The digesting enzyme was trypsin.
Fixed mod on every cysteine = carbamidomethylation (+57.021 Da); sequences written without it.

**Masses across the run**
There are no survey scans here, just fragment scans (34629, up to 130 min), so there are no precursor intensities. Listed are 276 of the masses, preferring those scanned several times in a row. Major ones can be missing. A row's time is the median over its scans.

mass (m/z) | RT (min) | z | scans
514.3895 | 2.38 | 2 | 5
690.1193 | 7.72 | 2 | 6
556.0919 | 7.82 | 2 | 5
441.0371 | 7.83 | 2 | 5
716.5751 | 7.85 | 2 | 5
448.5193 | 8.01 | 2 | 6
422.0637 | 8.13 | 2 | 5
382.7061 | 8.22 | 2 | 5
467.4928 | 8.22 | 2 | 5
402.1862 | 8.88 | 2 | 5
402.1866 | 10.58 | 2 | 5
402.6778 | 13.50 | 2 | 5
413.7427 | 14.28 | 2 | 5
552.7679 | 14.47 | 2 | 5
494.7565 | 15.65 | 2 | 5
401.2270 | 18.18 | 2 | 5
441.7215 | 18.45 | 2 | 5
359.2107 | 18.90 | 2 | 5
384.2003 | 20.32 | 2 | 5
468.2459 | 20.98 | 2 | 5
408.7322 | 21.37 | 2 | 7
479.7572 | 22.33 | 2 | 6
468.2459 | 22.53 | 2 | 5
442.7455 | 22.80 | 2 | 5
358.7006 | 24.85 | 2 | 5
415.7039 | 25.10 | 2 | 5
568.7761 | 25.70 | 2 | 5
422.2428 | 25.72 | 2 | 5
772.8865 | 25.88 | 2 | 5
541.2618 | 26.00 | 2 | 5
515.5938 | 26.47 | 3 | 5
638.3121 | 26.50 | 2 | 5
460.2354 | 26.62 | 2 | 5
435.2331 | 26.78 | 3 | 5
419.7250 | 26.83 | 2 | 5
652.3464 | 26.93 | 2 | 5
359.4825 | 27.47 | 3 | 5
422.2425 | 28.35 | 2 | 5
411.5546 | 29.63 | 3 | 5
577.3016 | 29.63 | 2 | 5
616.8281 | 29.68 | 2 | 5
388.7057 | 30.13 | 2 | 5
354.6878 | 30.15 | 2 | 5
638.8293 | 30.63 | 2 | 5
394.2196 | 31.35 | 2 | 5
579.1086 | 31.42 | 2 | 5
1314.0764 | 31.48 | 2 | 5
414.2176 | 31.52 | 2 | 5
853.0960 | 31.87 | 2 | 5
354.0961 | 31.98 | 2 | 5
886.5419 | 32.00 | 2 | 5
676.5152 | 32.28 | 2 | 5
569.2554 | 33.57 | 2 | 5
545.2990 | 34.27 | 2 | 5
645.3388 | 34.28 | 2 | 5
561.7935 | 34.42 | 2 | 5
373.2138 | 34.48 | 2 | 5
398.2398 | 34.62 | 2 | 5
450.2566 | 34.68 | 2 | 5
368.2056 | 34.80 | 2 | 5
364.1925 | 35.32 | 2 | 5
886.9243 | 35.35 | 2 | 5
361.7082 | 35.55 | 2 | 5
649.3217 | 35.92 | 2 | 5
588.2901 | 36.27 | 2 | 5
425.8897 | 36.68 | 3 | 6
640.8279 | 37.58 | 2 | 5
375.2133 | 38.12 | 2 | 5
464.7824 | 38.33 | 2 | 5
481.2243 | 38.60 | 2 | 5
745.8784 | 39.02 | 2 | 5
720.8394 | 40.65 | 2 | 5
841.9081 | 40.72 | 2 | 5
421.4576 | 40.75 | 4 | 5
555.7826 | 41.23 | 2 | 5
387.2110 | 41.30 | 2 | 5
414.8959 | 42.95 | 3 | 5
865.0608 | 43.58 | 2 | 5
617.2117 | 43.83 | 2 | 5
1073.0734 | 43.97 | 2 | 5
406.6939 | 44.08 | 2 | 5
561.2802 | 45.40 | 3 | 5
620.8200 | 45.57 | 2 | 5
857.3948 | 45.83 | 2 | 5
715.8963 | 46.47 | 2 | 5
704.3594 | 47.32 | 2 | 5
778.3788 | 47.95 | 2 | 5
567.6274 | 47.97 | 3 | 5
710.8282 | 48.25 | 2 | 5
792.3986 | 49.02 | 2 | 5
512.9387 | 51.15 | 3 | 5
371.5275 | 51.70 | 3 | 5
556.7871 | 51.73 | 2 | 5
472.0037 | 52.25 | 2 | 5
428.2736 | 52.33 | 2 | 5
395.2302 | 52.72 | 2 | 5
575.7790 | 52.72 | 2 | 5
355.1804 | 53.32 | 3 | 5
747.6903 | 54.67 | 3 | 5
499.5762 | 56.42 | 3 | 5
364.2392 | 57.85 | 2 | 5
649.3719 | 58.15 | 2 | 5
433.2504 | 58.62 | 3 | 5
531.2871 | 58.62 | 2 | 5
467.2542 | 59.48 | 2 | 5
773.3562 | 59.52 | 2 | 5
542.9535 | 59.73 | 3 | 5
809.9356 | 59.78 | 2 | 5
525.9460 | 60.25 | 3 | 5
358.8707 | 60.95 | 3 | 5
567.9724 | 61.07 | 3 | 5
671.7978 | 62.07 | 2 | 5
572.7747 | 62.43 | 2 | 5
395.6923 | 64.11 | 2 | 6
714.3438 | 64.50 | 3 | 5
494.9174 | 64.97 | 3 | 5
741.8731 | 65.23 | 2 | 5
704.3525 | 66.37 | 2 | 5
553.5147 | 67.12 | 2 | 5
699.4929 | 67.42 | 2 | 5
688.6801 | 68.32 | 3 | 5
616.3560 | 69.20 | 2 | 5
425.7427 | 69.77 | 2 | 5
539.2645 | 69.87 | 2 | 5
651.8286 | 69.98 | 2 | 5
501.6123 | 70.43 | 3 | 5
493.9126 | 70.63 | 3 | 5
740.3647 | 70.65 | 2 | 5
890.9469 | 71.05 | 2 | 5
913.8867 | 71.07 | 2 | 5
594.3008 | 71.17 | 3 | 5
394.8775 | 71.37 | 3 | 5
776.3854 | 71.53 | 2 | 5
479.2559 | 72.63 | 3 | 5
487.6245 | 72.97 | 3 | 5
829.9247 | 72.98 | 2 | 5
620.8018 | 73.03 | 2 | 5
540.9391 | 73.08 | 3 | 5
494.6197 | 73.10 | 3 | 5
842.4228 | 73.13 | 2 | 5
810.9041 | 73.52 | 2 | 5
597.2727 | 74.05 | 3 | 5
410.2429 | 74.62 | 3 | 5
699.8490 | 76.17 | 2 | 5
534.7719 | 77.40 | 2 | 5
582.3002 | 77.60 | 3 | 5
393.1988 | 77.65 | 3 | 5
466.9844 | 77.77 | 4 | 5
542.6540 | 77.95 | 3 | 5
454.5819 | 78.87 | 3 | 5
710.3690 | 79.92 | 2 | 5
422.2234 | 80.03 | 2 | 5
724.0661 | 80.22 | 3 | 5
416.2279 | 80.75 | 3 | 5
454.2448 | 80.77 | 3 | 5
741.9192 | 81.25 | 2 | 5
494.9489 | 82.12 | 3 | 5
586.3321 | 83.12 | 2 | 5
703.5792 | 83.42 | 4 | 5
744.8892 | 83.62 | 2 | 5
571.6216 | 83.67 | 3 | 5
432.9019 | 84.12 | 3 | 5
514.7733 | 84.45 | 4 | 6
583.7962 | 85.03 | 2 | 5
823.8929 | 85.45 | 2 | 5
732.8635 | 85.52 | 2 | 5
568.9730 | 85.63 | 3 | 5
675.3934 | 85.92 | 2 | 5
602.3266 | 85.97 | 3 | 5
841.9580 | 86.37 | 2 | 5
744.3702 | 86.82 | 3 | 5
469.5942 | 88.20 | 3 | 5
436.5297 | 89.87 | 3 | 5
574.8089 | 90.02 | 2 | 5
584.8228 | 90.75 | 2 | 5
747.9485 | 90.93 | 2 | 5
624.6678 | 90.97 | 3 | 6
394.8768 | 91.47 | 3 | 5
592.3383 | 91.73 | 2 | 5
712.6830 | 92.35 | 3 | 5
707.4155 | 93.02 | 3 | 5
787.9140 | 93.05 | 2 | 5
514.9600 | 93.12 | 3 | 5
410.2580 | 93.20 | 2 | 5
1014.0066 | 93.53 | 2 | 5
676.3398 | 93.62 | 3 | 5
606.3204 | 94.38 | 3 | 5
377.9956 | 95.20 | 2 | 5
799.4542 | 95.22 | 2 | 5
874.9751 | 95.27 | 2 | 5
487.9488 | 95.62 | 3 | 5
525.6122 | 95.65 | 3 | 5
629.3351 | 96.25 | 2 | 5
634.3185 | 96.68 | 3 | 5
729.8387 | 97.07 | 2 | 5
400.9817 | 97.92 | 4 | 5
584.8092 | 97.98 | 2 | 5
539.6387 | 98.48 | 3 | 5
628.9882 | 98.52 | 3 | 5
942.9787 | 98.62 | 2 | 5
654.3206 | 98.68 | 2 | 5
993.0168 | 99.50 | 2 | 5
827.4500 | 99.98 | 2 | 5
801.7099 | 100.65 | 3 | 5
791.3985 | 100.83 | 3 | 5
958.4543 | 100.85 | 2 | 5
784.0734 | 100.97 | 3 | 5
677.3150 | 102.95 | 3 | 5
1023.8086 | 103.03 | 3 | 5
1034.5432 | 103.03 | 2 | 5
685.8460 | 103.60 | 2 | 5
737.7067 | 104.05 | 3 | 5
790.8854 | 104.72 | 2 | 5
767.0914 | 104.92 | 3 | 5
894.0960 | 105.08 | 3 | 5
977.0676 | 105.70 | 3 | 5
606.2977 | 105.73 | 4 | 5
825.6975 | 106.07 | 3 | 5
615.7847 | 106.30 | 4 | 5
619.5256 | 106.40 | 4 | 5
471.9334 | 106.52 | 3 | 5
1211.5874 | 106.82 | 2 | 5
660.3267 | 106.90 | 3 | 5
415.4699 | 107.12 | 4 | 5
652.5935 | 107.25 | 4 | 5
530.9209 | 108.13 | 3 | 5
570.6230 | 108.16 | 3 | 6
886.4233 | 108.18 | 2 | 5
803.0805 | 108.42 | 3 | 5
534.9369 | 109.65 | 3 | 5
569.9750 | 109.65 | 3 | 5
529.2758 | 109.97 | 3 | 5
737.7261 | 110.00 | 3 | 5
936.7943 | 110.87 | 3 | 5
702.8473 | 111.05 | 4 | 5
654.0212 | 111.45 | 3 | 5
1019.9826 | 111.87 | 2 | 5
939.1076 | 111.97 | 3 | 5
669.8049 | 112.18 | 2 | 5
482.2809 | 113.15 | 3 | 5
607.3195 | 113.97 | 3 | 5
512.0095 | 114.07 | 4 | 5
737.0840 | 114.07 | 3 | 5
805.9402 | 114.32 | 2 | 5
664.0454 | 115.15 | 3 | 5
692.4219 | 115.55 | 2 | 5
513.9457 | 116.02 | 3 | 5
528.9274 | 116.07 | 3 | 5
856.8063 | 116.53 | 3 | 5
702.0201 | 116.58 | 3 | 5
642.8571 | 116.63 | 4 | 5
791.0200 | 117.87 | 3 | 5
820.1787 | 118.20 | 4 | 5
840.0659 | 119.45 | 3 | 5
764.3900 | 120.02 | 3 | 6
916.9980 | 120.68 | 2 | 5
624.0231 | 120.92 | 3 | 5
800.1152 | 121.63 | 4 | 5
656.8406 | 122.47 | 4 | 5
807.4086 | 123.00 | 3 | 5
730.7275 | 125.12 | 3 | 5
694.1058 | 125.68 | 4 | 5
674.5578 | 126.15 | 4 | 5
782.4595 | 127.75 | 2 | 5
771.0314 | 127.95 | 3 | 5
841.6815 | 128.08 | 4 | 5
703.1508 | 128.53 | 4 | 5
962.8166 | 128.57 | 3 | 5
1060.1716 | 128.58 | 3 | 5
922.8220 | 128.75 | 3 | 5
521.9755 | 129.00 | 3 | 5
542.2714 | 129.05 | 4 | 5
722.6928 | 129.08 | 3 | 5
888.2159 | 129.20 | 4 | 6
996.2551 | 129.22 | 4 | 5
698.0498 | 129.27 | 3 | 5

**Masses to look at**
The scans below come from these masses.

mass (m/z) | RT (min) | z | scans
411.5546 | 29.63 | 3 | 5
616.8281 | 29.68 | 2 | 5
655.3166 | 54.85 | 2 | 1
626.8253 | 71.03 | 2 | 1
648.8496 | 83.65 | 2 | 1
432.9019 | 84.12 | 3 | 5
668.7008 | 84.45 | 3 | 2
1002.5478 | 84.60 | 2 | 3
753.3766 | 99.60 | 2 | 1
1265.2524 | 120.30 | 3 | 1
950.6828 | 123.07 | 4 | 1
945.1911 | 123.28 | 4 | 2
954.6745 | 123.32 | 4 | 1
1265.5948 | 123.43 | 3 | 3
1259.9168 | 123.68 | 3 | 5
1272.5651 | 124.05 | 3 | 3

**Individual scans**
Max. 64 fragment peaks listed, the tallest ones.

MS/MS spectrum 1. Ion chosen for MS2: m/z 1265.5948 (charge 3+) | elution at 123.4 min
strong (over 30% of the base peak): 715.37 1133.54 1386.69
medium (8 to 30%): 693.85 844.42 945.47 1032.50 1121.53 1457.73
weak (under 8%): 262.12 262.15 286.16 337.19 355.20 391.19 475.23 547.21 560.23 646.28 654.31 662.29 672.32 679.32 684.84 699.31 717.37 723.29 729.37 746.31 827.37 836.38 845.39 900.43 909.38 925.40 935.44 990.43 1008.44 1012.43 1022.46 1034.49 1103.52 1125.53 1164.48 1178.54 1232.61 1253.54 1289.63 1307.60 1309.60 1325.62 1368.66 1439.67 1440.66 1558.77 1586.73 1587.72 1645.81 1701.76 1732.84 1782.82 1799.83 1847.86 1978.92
First choice: VWSGTDAQYLGFNFNVM(+15.99)DSSTAPGVTSTEPGGLESR at M+1
Conf.: good, 85%
Next best: none close
Marked peaks:
1386.69 → y14
715.37 → y7
1133.54 → y11
693.85 → y14 2+
1032.50 → y10
1457.73 → y15
1121.53 → b10
844.42 → y8
945.47 → y9
1008.44 → b9
1289.63 → y13
262.15 → y2
1558.77 → y16
729.37 → y15 2+
1325.62 → b12
355.20 → internal-PGVT
391.19 → y3
1799.83 → b16
1847.86 → y19
1232.61 → y12
1103.52 → b10-H2O
990.43 → b9-H2O
827.37 → b8-H2O
1732.84 → y18
1178.54 → b11
1586.73 → b14
286.16 → b2
1645.81 → y17
1439.67 → b13
1782.82 → b16-NH3
475.23 → internal-NFNV
262.12 → internal-FN
699.31 → b7-H2O
1307.60 → b12-H2O
684.84 → y14-H2O 2+
646.28 → b6

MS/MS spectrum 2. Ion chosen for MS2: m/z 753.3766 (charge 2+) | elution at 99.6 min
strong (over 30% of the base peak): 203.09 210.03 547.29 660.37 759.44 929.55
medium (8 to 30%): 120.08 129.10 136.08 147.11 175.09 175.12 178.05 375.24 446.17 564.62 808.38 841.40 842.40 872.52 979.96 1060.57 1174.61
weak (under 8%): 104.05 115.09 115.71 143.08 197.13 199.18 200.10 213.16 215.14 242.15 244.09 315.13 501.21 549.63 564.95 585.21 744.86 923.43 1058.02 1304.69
First choice: MAENMGLVLGDSIR
Conf.: firm, 99%
Next best: none close
Marked peaks:
929.55 → y9
759.44 → y7
660.37 → y6
547.29 → y5
203.09 → b2
175.12 → y1
1060.57 → y10
175.09 → a2
375.24 → y3
446.17 → b4
872.52 → y8
315.13 → internal-AEN
744.86 → prec-NH3 2+
104.05 → imm M
244.09 → internal-EN
213.16 → internal-LV

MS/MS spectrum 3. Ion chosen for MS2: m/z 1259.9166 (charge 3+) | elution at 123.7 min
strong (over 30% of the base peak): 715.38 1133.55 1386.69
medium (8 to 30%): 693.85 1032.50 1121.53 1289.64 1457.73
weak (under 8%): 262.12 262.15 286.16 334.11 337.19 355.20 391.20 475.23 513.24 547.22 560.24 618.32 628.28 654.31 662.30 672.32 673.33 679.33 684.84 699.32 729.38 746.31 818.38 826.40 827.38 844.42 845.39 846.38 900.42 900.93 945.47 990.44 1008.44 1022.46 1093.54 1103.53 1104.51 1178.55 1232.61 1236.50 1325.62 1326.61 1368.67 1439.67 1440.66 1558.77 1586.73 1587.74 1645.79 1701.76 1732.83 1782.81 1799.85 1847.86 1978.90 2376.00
First choice: VWSGTDAQYLGFNFNVMDSSTAPGVTSTEPGGLESR
Conf.: firm, 99%
Next best: none close
Marked peaks:
1386.69 → y14
715.38 → y7
1133.55 → y11
693.85 → y14 2+
1032.50 → y10
1457.73 → y15
1289.64 → y13
1121.53 → b10
945.47 → y9
844.42 → y8
1008.44 → b9
845.39 → b8
1558.77 → y16
262.15 → y2
1325.62 → b12
1799.85 → b16
1232.61 → y12
1978.90 → y20
1103.53 → b10-H2O
1368.67 → y14-H2O
990.44 → b9-H2O
286.16 → b2
1178.55 → b11
355.20 → internal-PGVT
684.84 → y14-H2O 2+
1104.51 → b10-NH3
1732.83 → y18
1587.74 → b14 isotope
391.20 → y3
1440.66 → b13 isotope
827.38 → b8-H2O
1847.86 → y19
1782.81 → b16-NH3
262.12 → internal-FN
1439.67 → b13
1586.73 → b14
475.23 → internal-NFNV
334.11 → internal-MDS
1093.54 → a10
618.32 → y6
628.28 → b6-H2O
826.40 → y8-H2O
513.24 → b5-H2O

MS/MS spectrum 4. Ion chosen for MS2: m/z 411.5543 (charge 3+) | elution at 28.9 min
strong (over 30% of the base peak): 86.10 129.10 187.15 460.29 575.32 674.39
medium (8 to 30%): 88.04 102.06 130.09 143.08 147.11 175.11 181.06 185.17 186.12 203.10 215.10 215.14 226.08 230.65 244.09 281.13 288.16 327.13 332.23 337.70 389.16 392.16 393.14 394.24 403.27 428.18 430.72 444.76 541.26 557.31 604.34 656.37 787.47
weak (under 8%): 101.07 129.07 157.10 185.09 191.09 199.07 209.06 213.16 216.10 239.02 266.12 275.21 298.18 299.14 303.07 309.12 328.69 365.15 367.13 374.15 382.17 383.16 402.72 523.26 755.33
First choice: ENTTIVDGAGKK
Conf.: firm, 99%
Next best: none close
Marked peaks:
575.32 → y6
674.39 → y7
86.10 → imm L/I
460.29 → y5
129.10 → y1-H2O
187.15 → internal-TI-CO
337.70 → y7 2+
186.12 → internal-GK
226.08 → b2-H2O
428.18 → b4-H2O
230.65 → y5 2+
185.17 → internal-IV-CO
332.23 → y3
394.24 → y8 2+
787.47 → y8
102.06 → a1
147.11 → y1
215.14 → internal-TI
288.16 → y6 2+
130.09 → y1-NH3
175.11 → internal-TT-CO
403.27 → y4
327.13 → b3-H2O
557.31 → y6-H2O
244.09 → b2
541.26 → b5-H2O
88.04 → imm D
203.10 → internal-TT
215.10 → internal-VD
656.37 → y7-H2O
444.76 → y9 2+
213.16 → internal-IV
216.10 → a2
328.69 → y7-H2O 2+
185.09 → internal-TT-H2O
129.07 → internal-GA
101.07 → internal-GA-CO
275.21 → y2

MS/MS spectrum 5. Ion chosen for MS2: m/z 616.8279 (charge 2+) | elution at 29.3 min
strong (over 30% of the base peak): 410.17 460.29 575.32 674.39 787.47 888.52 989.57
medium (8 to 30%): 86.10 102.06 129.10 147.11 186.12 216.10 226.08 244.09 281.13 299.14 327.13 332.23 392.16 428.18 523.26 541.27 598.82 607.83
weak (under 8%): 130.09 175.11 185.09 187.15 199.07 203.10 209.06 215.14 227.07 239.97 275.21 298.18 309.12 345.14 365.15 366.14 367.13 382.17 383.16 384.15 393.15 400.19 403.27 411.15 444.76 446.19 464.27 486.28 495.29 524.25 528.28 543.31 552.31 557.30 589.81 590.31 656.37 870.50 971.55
The same neutral mass as scan 4, in a different charge state and at about the same time. The peaks in common include that scan's y2, y3, y4, y5, y6, y7, y8 and y9 2+.
First choice: ENTTIVDGAGKK
Conf.: firm, 99%
Next best: none close
Marked peaks:
674.39 → y7
787.47 → y8
888.52 → y9
575.32 → y6
460.29 → y5
989.57 → y10
226.08 → b2-H2O
244.09 → b2
428.18 → b4-H2O
607.83 → prec-H2O 2+
327.13 → b3-H2O
129.10 → y1-H2O
186.12 → internal-GK
147.11 → y1
102.06 → a1
216.10 → a2
332.23 → y3
86.10 → imm L/I
541.27 → b5-H2O
345.14 → b3
185.09 → internal-TT-H2O
495.29 → y10 2+
486.28 → y10-H2O 2+
175.11 → internal-TT-CO
227.07 → b2-NH3
557.30 → y6-H2O
543.31 → y11-H2O 2+
275.21 → y2
403.27 → y4
187.15 → internal-TI-CO
446.19 → b4
130.09 → y1-NH3
215.14 → internal-TI
971.55 → y10-H2O
444.76 → y9 2+
203.10 → internal-TT
552.31 → y11 2+
656.37 → y7-H2O

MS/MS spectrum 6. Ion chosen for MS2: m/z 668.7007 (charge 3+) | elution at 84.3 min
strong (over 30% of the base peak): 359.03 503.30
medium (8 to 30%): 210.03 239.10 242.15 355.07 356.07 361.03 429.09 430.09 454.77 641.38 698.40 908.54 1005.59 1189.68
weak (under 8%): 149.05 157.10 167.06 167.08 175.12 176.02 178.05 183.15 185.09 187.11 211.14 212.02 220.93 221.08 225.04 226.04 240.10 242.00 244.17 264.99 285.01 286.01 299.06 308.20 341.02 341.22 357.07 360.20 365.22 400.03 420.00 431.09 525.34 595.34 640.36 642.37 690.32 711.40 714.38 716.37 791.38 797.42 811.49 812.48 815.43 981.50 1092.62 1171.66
First choice: LQVSAGSATPSPPIGPALGQR
Conf.: firm, 99%
Next best: none close
Marked peaks:
503.30 → y10 2+
908.54 → y9
1005.59 → y10
698.40 → y7
242.15 → b2
1189.68 → y12
641.38 → y6
454.77 → y9 2+
811.49 → y8
1092.62 → y11
797.42 → b9-H2O
175.12 → y1
714.38 → b8
815.43 → b9
183.15 → internal-PI-CO
341.22 → b3
157.10 → internal-PS-CO
308.20 → internal-PPI
185.09 → internal-PS
167.08 → internal-PS-H2O
981.50 → b11-H2O
360.20 → y3
1171.66 → y12-H2O
211.14 → internal-PI
187.11 → internal-VS
595.34 → y12 2+
365.22 → internal-PPIG

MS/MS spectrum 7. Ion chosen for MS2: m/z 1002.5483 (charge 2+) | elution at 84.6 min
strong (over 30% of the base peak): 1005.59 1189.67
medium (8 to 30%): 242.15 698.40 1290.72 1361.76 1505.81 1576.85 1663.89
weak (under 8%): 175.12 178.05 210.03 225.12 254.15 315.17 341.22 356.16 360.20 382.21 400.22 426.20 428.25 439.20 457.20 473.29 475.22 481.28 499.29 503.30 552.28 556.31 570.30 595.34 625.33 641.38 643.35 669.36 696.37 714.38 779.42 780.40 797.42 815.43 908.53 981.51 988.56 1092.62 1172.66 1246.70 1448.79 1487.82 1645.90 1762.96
The same neutral mass as scan 6, in a different charge state and at about the same time. Recurring here: that scan's y6, y7, y9, y10, y10 2+, y11, y12 and y12 2+.
First choice: LQVSAGSATPSPPIGPALGQR
Conf.: firm, 99%
Next best: none close
Marked peaks:
1189.67 → y12
1005.59 → y10
1290.72 → y13
242.15 → b2
1505.81 → y16
1361.76 → y14
698.40 → y7
1663.89 → y18
1576.85 → y17
1448.79 → y15
341.22 → b3
815.43 → b9
1762.96 → y19
797.42 → b9-H2O
360.20 → y3
1092.62 → y11
696.37 → b8-H2O
908.53 → y9
503.30 → y10 2+
641.38 → y6
714.38 → b8
428.25 → b4
481.28 → b5-H2O
225.12 → b2-NH3
556.31 → b6
643.35 → b7
175.12 → y1
499.29 → b5
981.51 → b11-H2O
625.33 → b7-H2O
473.29 → y4
988.56 → y10-NH3
595.34 → y12 2+
1172.66 → y12-NH3
315.17 → internal-QVS

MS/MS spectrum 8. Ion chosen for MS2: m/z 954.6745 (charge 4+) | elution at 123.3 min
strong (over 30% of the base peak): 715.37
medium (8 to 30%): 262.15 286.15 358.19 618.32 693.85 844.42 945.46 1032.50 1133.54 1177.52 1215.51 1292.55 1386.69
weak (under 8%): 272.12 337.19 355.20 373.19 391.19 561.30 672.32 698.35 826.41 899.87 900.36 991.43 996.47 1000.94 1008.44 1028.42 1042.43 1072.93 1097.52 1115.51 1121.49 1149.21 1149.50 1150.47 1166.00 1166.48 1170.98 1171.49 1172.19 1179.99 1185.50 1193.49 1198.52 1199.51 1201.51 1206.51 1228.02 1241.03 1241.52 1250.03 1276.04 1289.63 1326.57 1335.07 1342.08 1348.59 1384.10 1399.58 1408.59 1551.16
First choice: VWSGTDAQYLGFNFNVMDSSTAPGVTSTEPGGLESR + a potassium ion in place of a proton (+37.956 Da) (site open)
Conf.: tentative, 40%
Next best: none close
Marked peaks:
715.37 → y7
358.19 → y7 2+
1133.54 → y11
286.15 → b2
1032.50 → y10
945.46 → y9
844.42 → y8
1386.69 → y14
693.85 → y14 2+
618.32 → y6
262.15 → y2
355.20 → internal-PGVT
1289.63 → y13
561.30 → y5
373.19 → b3
391.19 → y3
698.35 → y7-NH3
1008.44 → b9
826.41 → y8-H2O

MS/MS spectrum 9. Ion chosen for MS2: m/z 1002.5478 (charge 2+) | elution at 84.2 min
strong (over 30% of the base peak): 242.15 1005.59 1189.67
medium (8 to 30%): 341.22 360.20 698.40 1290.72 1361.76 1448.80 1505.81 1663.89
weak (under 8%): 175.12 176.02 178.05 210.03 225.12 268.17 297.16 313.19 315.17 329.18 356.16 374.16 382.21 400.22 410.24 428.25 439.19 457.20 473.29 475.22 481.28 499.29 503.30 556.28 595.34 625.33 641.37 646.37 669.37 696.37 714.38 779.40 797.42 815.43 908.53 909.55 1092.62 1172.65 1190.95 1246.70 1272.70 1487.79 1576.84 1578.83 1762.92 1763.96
The same neutral mass as scan 6, in a different charge state and at about the same time. Shared peaks include scan 6's y6, y7, y9, y10, y10 2+, y11, y12 and y12 2+.
First choice: LQVSAGSATPSPPIGPALGQR
Conf.: firm, 99%
Next best: none close
Marked peaks:
1189.67 → y12
1005.59 → y10
242.15 → b2
1290.72 → y13
1505.81 → y16
698.40 → y7
1361.76 → y14
1663.89 → y18
360.20 → y3
1448.80 → y15
341.22 → b3
1576.84 → y17
797.42 → b9-H2O
641.37 → y6
1092.62 → y11
815.43 → b9
503.30 → y10 2+
714.38 → b8
1762.92 → y19
696.37 → b8-H2O
428.25 → b4
908.53 → y9
175.12 → y1
225.12 → b2-NH3
625.33 → b7-H2O
481.28 → b5-H2O
1487.79 → y16-H2O
473.29 → y4
410.24 → b4-H2O
499.29 → b5
1272.70 → y13-H2O
315.17 → internal-QVS
268.17 → internal-PIG
1172.65 → y12-NH3
595.34 → y12 2+
297.16 → internal-QVS-H2O

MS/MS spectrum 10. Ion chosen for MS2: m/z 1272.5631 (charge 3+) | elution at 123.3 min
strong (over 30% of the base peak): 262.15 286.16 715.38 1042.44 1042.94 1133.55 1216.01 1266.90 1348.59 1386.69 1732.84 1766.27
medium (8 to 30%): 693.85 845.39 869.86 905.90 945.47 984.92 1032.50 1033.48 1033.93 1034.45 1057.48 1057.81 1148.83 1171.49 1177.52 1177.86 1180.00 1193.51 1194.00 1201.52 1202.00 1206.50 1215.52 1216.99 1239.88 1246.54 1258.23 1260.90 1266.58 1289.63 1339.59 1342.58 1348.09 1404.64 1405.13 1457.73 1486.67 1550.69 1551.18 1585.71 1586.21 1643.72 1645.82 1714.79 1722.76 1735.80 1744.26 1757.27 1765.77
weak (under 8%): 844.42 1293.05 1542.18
First choice: VWSGTDAQYLGFNFNVMDSSTAPGVTSTEPGGLESR with a calcium ion in place of two protons (+37.947 Da) (unlocalised)
Conf.: tentative, 40%
Next best: none close
Marked peaks:
1386.69 → y14
715.38 → y7
1266.90 → prec-NH3 3+
1732.84 → y18
1133.55 → y11
1348.59 → y26 2+ isotope
262.15 → y2
286.16 → b2
693.85 → y14 2+
1177.86 → y34 3+ isotope
1586.21 → y30 2+ isotope
1348.09 → y26 2+
1457.73 → y15
1032.50 → y10
1757.27 → y34-NH3 2+
1289.63 → y13
945.47 → y9
1404.64 → y27 2+
1339.59 → y26-NH3 2+
1765.77 → y34 2+
845.39 → b8
1266.58 → prec-H2O 3+
1585.71 → y30 2+
1645.82 → y17
1177.52 → y34 3+
844.42 → y8

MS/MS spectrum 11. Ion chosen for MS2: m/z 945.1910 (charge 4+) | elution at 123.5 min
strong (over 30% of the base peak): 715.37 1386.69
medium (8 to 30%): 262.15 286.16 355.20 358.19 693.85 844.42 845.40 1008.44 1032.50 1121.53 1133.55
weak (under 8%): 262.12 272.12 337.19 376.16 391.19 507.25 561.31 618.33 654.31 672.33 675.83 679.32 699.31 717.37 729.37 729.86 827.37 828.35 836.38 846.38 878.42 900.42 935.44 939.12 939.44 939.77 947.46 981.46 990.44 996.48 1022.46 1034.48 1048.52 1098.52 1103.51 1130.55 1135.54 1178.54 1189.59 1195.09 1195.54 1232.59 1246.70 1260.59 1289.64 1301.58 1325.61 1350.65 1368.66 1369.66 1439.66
The same neutral mass as scan 3, at another charge and at about the same time. Recurring here: scan 3's y7, y8, y10, y11, y12, y13, y14 and y14 2+.
First choice: VWSGTDAQYLGFNFNVMDSSTAPGVTSTEPGGLESR
Conf.: firm, 99%
Next best: none close
Marked peaks:
715.37 → y7
1386.69 → y14
1133.55 → y11
693.85 → y14 2+
1032.50 → y10
358.19 → y7 2+
844.42 → y8
1121.53 → b10
1008.44 → b9
355.20 → internal-PGVT
286.16 → b2
262.15 → y2
618.33 → y6
1289.64 → y13
391.19 → y3
1103.51 → b10-H2O
1232.59 → y12
1178.54 → b11
827.37 → b8-H2O
262.12 → internal-FN
1369.66 → y14-NH3
1439.66 → b13
990.44 → b9-H2O
828.35 → b8-NH3
729.37 → y15 2+
561.31 → y5
1368.66 → y14-H2O
376.16 → internal-NFN
1325.61 → b12
699.31 → b7-H2O

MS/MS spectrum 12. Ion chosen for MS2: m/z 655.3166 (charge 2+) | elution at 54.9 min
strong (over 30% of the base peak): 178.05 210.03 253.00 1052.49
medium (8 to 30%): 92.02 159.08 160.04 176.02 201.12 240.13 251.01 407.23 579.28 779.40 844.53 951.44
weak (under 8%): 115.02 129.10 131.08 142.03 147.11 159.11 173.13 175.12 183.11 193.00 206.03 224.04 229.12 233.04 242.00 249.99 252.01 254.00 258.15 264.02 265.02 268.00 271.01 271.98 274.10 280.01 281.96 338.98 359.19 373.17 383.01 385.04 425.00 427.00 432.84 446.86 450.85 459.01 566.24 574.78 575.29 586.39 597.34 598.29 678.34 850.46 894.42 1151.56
First choice: ASVTGDTVGDPYK
Conf.: firm, 99%
Next best: none close
Marked peaks:
1052.49 → y10
407.23 → y3
951.44 → y9
240.13 → b3-H2O
779.40 → y7
579.28 → y5
159.08 → b2
129.10 → y1-H2O
894.42 → y8
147.11 → y1
274.10 → internal-TGD
131.08 → a2
359.19 → b4
373.17 → internal-VTGD
678.34 → y6
1151.56 → y11
258.15 → b3

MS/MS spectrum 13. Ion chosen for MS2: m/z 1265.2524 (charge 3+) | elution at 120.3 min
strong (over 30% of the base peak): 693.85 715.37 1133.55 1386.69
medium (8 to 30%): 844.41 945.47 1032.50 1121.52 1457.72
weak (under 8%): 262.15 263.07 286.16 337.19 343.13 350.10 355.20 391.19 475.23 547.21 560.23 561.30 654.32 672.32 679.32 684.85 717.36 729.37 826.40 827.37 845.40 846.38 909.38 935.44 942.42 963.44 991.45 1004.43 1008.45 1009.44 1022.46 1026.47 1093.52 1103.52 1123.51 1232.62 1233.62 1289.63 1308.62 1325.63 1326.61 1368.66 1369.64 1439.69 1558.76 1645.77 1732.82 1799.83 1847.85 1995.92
Compared with scan 11, this peptide measures about 16.00 Da heavier. Shared peaks include that scan's y8, y10, y11, y12, y13, y14, y14 2+ and y15 2+.
First choice: VWSGTDAQYLGFNFNVM(+15.99)DSSTAPGVTSTEPGGLESR
Conf.: firm, 99%
Next best: none close
Marked peaks:
1386.69 → y14
715.37 → y7
1133.55 → y11
693.85 → y14 2+
1032.50 → y10
844.41 → y8
1457.72 → y15
945.47 → y9
1121.52 → b10
262.15 → y2
1008.45 → b9
1558.76 → y16
1289.63 → y13
391.19 → y3
729.37 → y15 2+
1103.52 → b10-H2O
827.37 → b8-H2O
355.20 → internal-PGVT
1645.77 → y17
286.16 → b2
1233.62 → y12 isotope
1308.62 → y25 2+
561.30 → y5
684.85 → y14-H2O 2+
1732.82 → y18
1847.85 → y19
1799.83 → b16
1325.63 → b12
1369.64 → y14-NH3
263.07 → internal-M(+15.99)D
1439.69 → y15-H2O
1368.66 → y14-H2O
1232.62 → y12
350.10 → internal-M(+15.99)DS
475.23 → internal-NFNV
826.40 → y8-H2O

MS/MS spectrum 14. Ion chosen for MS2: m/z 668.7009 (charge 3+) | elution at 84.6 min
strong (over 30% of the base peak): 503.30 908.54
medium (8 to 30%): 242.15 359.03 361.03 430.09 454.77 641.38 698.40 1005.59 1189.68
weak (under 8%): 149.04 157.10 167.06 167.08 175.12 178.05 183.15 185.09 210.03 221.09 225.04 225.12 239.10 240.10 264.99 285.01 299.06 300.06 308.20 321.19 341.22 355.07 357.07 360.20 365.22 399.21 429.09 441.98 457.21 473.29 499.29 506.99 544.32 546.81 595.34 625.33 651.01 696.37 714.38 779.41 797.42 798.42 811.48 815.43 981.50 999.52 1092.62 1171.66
The same neutral mass as scan 9, at another charge and at about the same time. Shared peaks include scan 9's y6, y7, y9, y10, y10 2+, y11, y12 and y12 2+.
First choice: LQVSAGSATPSPPIGPALGQR
Conf.: firm, 99%
Next best: none close
Marked peaks:
503.30 → y10 2+
908.54 → y9
698.40 → y7
1005.59 → y10
242.15 → b2
1189.68 → y12
641.38 → y6
454.77 → y9 2+
811.48 → y8
341.22 → b3
797.42 → b9-H2O
360.20 → y3
1092.62 → y11
815.43 → b9
185.09 → internal-PS
157.10 → internal-PS-CO
981.50 → b11-H2O
175.12 → y1
714.38 → b8
595.34 → y12 2+
365.22 → internal-PPIG
167.08 → internal-PS-H2O
225.12 → b2-NH3
546.81 → y11 2+
1171.66 → y12-H2O
999.52 → b11
308.20 → internal-PPI
625.33 → b7-H2O
321.19 → y6 2+
696.37 → b8-H2O
473.29 → y4
499.29 → b5
544.32 → y5

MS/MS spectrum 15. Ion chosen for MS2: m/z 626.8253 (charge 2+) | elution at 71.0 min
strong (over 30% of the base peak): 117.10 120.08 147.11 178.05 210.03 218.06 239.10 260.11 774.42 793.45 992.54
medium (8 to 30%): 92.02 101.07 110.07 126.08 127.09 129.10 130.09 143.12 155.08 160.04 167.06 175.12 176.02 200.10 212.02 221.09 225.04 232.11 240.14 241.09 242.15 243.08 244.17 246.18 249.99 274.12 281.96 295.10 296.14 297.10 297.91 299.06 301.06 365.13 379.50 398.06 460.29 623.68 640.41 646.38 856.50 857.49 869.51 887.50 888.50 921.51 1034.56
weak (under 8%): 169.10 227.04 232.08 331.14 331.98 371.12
First choice: VCAQFSEALVK at M+1
Conf.: firm, 99%
Next best: none close
Marked peaks:
260.11 → b2
992.54 → y9
120.08 → imm F
793.45 → y7
147.11 → y1
129.10 → y1-H2O
921.51 → y8
232.11 → a2
646.38 → y6
130.09 → y1-NH3
101.07 → imm Q
246.18 → y2
331.14 → b3

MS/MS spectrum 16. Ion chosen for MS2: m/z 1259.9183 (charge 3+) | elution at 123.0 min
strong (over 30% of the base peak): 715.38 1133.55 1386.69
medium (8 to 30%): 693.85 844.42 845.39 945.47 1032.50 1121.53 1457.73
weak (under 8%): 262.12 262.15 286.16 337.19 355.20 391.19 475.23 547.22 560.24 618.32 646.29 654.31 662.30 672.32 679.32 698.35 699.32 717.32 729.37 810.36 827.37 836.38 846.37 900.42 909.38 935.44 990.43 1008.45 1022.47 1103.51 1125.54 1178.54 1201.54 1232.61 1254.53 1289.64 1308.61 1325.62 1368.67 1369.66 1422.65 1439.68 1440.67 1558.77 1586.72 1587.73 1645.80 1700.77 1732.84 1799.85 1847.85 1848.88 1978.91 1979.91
The same neutral mass as scan 11, at another charge. Shared peaks include scan 11's y8, y10, y11, y12, y13, y14, y14 2+ and y15 2+.
First choice: VWSGTDAQYLGFNFNVMDSSTAPGVTSTEPGGLESR
Conf.: firm, 99%
Next best: none close
Marked peaks:
1386.69 → y14
715.38 → y7
1133.55 → y11
693.85 → y14 2+
1032.50 → y10
1457.73 → y15
844.42 → y8
945.47 → y9
1121.53 → b10
1289.64 → y13
262.15 → y2
1008.45 → b9
1558.77 → y16
1979.91 → y20 isotope
1732.84 → y18
1799.85 → b16
827.37 → b8-H2O
1325.62 → b12
1847.85 → y19
1368.67 → y14-H2O
1103.51 → b10-H2O
391.19 → y3
286.16 → b2
355.20 → internal-PGVT
1978.91 → y20
1232.61 → y12
729.37 → y15 2+
990.43 → b9-H2O
1178.54 → b11
1369.66 → y14-NH3
1439.68 → b13
1645.80 → y17
699.32 → b7-H2O
262.12 → internal-FN
1587.73 → b14 isotope
1422.65 → b13-NH3
618.32 → y6
698.35 → y7-NH3
1586.72 → b14
475.23 → internal-NFNV
1700.77 → b15
717.32 → b7
646.29 → b6

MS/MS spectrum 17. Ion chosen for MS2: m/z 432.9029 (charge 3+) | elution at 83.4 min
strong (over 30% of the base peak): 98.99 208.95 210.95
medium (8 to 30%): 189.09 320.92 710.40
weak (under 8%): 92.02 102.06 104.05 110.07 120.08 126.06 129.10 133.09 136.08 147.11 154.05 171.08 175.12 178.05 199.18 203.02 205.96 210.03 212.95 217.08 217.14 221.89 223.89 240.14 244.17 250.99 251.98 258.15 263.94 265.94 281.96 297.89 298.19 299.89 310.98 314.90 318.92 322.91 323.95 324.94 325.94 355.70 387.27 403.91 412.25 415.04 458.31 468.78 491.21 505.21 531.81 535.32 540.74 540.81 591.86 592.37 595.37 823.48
First choice: SEGSLLDHALVR
Conf.: firm, 99%
Next best: none close
Marked peaks:
189.09 → a2
710.40 → y6
595.37 → y5
540.81 → y10 2+
217.08 → b2
823.48 → y7
175.12 → y1
412.25 → y7 2+
298.19 → y5 2+
458.31 → y4
355.70 → y6 2+
102.06 → imm E
531.81 → y10-H2O 2+
110.07 → imm H
468.78 → y8 2+
387.27 → y3

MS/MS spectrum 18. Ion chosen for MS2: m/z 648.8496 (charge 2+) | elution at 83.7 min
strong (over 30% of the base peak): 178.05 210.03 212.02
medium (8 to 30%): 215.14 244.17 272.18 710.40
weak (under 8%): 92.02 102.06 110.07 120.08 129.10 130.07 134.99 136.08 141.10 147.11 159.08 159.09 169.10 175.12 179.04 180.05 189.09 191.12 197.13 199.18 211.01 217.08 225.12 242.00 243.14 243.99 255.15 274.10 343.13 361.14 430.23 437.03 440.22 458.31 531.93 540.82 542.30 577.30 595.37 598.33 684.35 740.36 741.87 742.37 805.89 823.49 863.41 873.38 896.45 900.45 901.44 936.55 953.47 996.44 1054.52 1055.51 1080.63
The same neutral mass as scan 17, at another charge and at about the same time. Recurring here: scan 17's b2, y1, y4, y5, y6, y7 and y10 2+.
First choice: SEGSLLDHALVR
Conf.: firm, 99%
Next best: none close
Marked peaks:
710.40 → y6
175.12 → y1
823.49 → y7
540.82 → y10 2+
1080.63 → y10
595.37 → y5
217.08 → b2
936.55 → y8
189.09 → a2
102.06 → imm E
274.10 → b3
343.13 → b4-H2O
110.07 → imm H
361.14 → b4
458.31 → y4

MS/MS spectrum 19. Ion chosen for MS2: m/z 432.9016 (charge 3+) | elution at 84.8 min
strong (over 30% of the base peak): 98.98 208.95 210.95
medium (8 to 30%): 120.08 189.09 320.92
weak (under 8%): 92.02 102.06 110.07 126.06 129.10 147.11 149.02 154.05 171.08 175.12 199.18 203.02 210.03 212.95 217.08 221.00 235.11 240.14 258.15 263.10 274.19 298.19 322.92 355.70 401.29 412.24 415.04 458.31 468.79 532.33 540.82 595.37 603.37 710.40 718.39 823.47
Same neutral mass as scan 18, at another charge. The peaks in common include scan 18's b2, y1, y4, y5, y6 and y10 2+.
First choice: SEGSLLDHALVR
Conf.: firm, 99%
Next best: none close
Marked peaks:
189.09 → a2
175.12 → y1
710.40 → y6
595.37 → y5
217.08 → b2
540.82 → y10 2+
468.79 → y8 2+
298.19 → y5 2+
412.24 → y7 2+
110.07 → imm H
458.31 → y4
355.70 → y6 2+
102.06 → imm E
274.19 → y2

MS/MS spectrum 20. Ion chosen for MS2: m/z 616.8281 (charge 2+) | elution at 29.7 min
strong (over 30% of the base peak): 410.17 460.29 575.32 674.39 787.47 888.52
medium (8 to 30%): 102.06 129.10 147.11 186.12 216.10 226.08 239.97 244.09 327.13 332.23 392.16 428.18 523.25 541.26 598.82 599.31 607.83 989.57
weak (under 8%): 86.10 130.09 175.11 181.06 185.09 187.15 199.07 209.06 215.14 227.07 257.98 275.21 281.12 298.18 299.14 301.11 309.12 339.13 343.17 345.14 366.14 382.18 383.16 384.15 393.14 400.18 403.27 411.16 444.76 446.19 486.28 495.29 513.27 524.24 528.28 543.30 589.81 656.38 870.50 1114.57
Same precursor as scan 5 and at about the same time. Shared peaks include scan 5's y5, y6, y7, y8, y9, y9 2+, y10 and y10 2+.
First choice: ENTTIVDGAGKK
Conf.: firm, 99%
Next best: none close
Marked peaks:
674.39 → y7
787.47 → y8
888.52 → y9
575.32 → y6
460.29 → y5
989.57 → y10
244.09 → b2
226.08 → b2-H2O
428.18 → b4-H2O
129.10 → y1-H2O
607.83 → prec-H2O 2+
327.13 → b3-H2O
147.11 → y1
102.06 → a1
186.12 → internal-GK
216.10 → a2
332.23 → y3
541.26 → b5-H2O
86.10 → imm L/I
495.29 → y10 2+
187.15 → internal-TI-CO
345.14 → b3
227.07 → b2-NH3
444.76 → y9 2+
543.30 → y11-H2O 2+
446.19 → b4
130.09 → y1-NH3
403.27 → y4
870.50 → y9-H2O
486.28 → y10-H2O 2+
656.38 → y7-H2O
301.11 → internal-DGAG
275.21 → y2
215.14 → internal-TI
343.17 → internal-VDGA

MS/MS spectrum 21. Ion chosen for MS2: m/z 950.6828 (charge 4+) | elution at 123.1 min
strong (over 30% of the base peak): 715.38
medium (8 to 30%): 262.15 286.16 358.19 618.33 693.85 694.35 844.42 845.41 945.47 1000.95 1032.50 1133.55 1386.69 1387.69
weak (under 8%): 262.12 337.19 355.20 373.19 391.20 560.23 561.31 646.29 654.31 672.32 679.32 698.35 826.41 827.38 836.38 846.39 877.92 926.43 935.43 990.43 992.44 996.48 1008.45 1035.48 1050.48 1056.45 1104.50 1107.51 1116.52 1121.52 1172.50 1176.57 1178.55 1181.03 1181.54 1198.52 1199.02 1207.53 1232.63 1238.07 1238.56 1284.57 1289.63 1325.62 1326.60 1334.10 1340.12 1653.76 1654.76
Compared with scan 11, this peptide measures about 21.97 Da heavier. Shared peaks include scan 11's y7, y7 2+, y8, y10, y11, y13, y14 and y14 2+.
First choice: VWSGTDAQYLGFNFNVMDSSTAPGVTSTEPGGLESR with a sodium ion in place of a proton (+21.982 Da) (unlocalised)
Conf.: good, 90%
Next best: none close
Marked peaks:
715.38 → y7
1133.55 → y11
358.19 → y7 2+
286.16 → b2
1387.69 → y14 isotope
844.42 → y8
1032.50 → y10
1386.69 → y14
945.47 → y9
694.35 → y14 2+ isotope
693.85 → y14 2+
1000.95 → y20 2+
262.15 → y2
618.33 → y6
935.43 → y19 2+
355.20 → internal-PGVT
1008.45 → b9
1107.51 → y22 2+
1121.52 → b10
262.12 → internal-FN
1181.54 → y23 2+ isotope
391.20 → y3
1289.63 → y13
1178.55 → b11
1340.12 → y26 2+
561.31 → y5
1050.48 → y21 2+
1232.63 → y12
1325.62 → b12
373.19 → b3
990.43 → b9-H2O
1104.50 → b10-NH3
646.29 → b6
826.41 → y8-H2O
698.35 → y7-NH3
1181.03 → y23 2+
1116.52 → y11-NH3
992.44 → y20-NH3 2+
1238.07 → y24 2+

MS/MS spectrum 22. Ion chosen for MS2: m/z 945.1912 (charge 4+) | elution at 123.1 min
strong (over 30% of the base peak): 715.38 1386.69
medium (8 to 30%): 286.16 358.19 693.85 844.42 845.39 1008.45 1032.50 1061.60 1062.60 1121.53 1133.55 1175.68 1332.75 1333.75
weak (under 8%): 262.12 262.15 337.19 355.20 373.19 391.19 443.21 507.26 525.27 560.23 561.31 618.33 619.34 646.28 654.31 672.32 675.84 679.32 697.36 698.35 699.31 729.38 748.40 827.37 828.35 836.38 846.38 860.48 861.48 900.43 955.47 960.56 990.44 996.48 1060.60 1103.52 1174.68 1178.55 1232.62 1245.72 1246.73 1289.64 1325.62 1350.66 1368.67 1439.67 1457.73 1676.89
Same precursor as scan 11 and at about the same time. The peaks in common include scan 11's y7 2+, y8, y10, y11, y12, y13, y14 and y14 2+.
First choice: VWSGTDAQYLGFNFNVMDSSTAPGVTSTEPGGLESR
Conf.: firm, 99%
Next best: none close
Marked peaks:
715.38 → y7
1386.69 → y14
1133.55 → y11
693.85 → y14 2+
1032.50 → y10
358.19 → y7 2+
844.42 → y8
1121.53 → b10
1008.45 → b9
286.16 → b2
355.20 → internal-PGVT
262.15 → y2
1289.64 → y13
262.12 → internal-FN
1178.55 → b11
827.37 → b8-H2O
990.44 → b9-H2O
1325.62 → b12
1368.67 → y14-H2O
1103.52 → b10-H2O
391.19 → y3
1457.73 → y15
1439.67 → b13
697.36 → y7-H2O
828.35 → b8-NH3
698.35 → y7-NH3
1232.62 → y12
373.19 → b3
699.31 → b7-H2O
646.28 → b6

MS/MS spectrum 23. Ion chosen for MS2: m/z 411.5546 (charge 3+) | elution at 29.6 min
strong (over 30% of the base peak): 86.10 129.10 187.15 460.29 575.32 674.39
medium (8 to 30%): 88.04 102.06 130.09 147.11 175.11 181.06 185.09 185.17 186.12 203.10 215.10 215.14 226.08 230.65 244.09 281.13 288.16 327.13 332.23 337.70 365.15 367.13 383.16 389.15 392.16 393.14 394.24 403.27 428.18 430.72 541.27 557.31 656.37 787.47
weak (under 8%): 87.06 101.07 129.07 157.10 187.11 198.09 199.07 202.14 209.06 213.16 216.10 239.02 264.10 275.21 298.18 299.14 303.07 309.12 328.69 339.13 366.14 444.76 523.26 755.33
Same neutral mass as scan 20, in a different charge state and at about the same time. The peaks in common include that scan's y2, y3, y4, y5, y6, y7, y8 and y9 2+.
First choice: ENTTIVDGAGKK
Conf.: firm, 99%
Next best: none close
Marked peaks:
575.32 → y6
674.39 → y7
86.10 → imm L/I
460.29 → y5
129.10 → y1-H2O
187.15 → internal-TI-CO
230.65 → y5 2+
186.12 → internal-GK
226.08 → b2-H2O
337.70 → y7 2+
332.23 → y3
394.24 → y8 2+
185.17 → internal-IV-CO
102.06 → a1
428.18 → b4-H2O
787.47 → y8
130.09 → y1-NH3
288.16 → y6 2+
215.14 → internal-TI
215.10 → internal-VD
147.11 → y1
88.04 → imm D
541.27 → b5-H2O
327.13 → b3-H2O
244.09 → b2
175.11 → internal-TT-CO
203.10 → internal-TT
656.37 → y7-H2O
403.27 → y4
557.31 → y6-H2O
185.09 → internal-TT-H2O
444.76 → y9 2+
216.10 → a2
129.07 → internal-GA
213.16 → internal-IV
101.07 → internal-GA-CO
275.21 → y2
328.69 → y7-H2O 2+
187.11 → internal-VD-CO
87.06 → imm N
202.14 → y4 2+

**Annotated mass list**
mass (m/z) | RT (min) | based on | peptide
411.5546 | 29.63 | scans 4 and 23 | ENTTIVDGAGKK
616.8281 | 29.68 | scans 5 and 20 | ENTTIVDGAGKK
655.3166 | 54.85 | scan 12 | ASVTGDTVGDPYK
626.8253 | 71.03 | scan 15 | VCAQFSEALVK at M+1
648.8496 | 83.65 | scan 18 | SEGSLLDHALVR
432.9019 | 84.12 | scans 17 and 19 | SEGSLLDHALVR
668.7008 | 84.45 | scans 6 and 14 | LQVSAGSATPSPPIGPALGQR
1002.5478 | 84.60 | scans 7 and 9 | LQVSAGSATPSPPIGPALGQR
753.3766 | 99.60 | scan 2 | MAENMGLVLGDSIR
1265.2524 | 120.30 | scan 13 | VWSGTDAQYLGFNFNVM(+15.99)DSSTAPGVTSTEPGGLESR
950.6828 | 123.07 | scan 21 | VWSGTDAQYLGFNFNVMDSSTAPGVTSTEPGGLESR, carrying a sodium ion in place of a proton (+21.982 Da) at an undetermined site
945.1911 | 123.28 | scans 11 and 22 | VWSGTDAQYLGFNFNVMDSSTAPGVTSTEPGGLESR
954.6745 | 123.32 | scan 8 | VWSGTDAQYLGFNFNVMDSSTAPGVTSTEPGGLESR, carrying a potassium ion in place of a proton (+37.956 Da) at an undetermined site (only a guess)
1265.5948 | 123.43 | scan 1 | VWSGTDAQYLGFNFNVM(+15.99)DSSTAPGVTSTEPGGLESR at M+1
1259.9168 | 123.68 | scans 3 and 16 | VWSGTDAQYLGFNFNVMDSSTAPGVTSTEPGGLESR
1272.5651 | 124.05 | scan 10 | VWSGTDAQYLGFNFNVMDSSTAPGVTSTEPGGLESR and a calcium ion in place of two protons (+37.947 Da), position not fixed by the fragments (only a guess)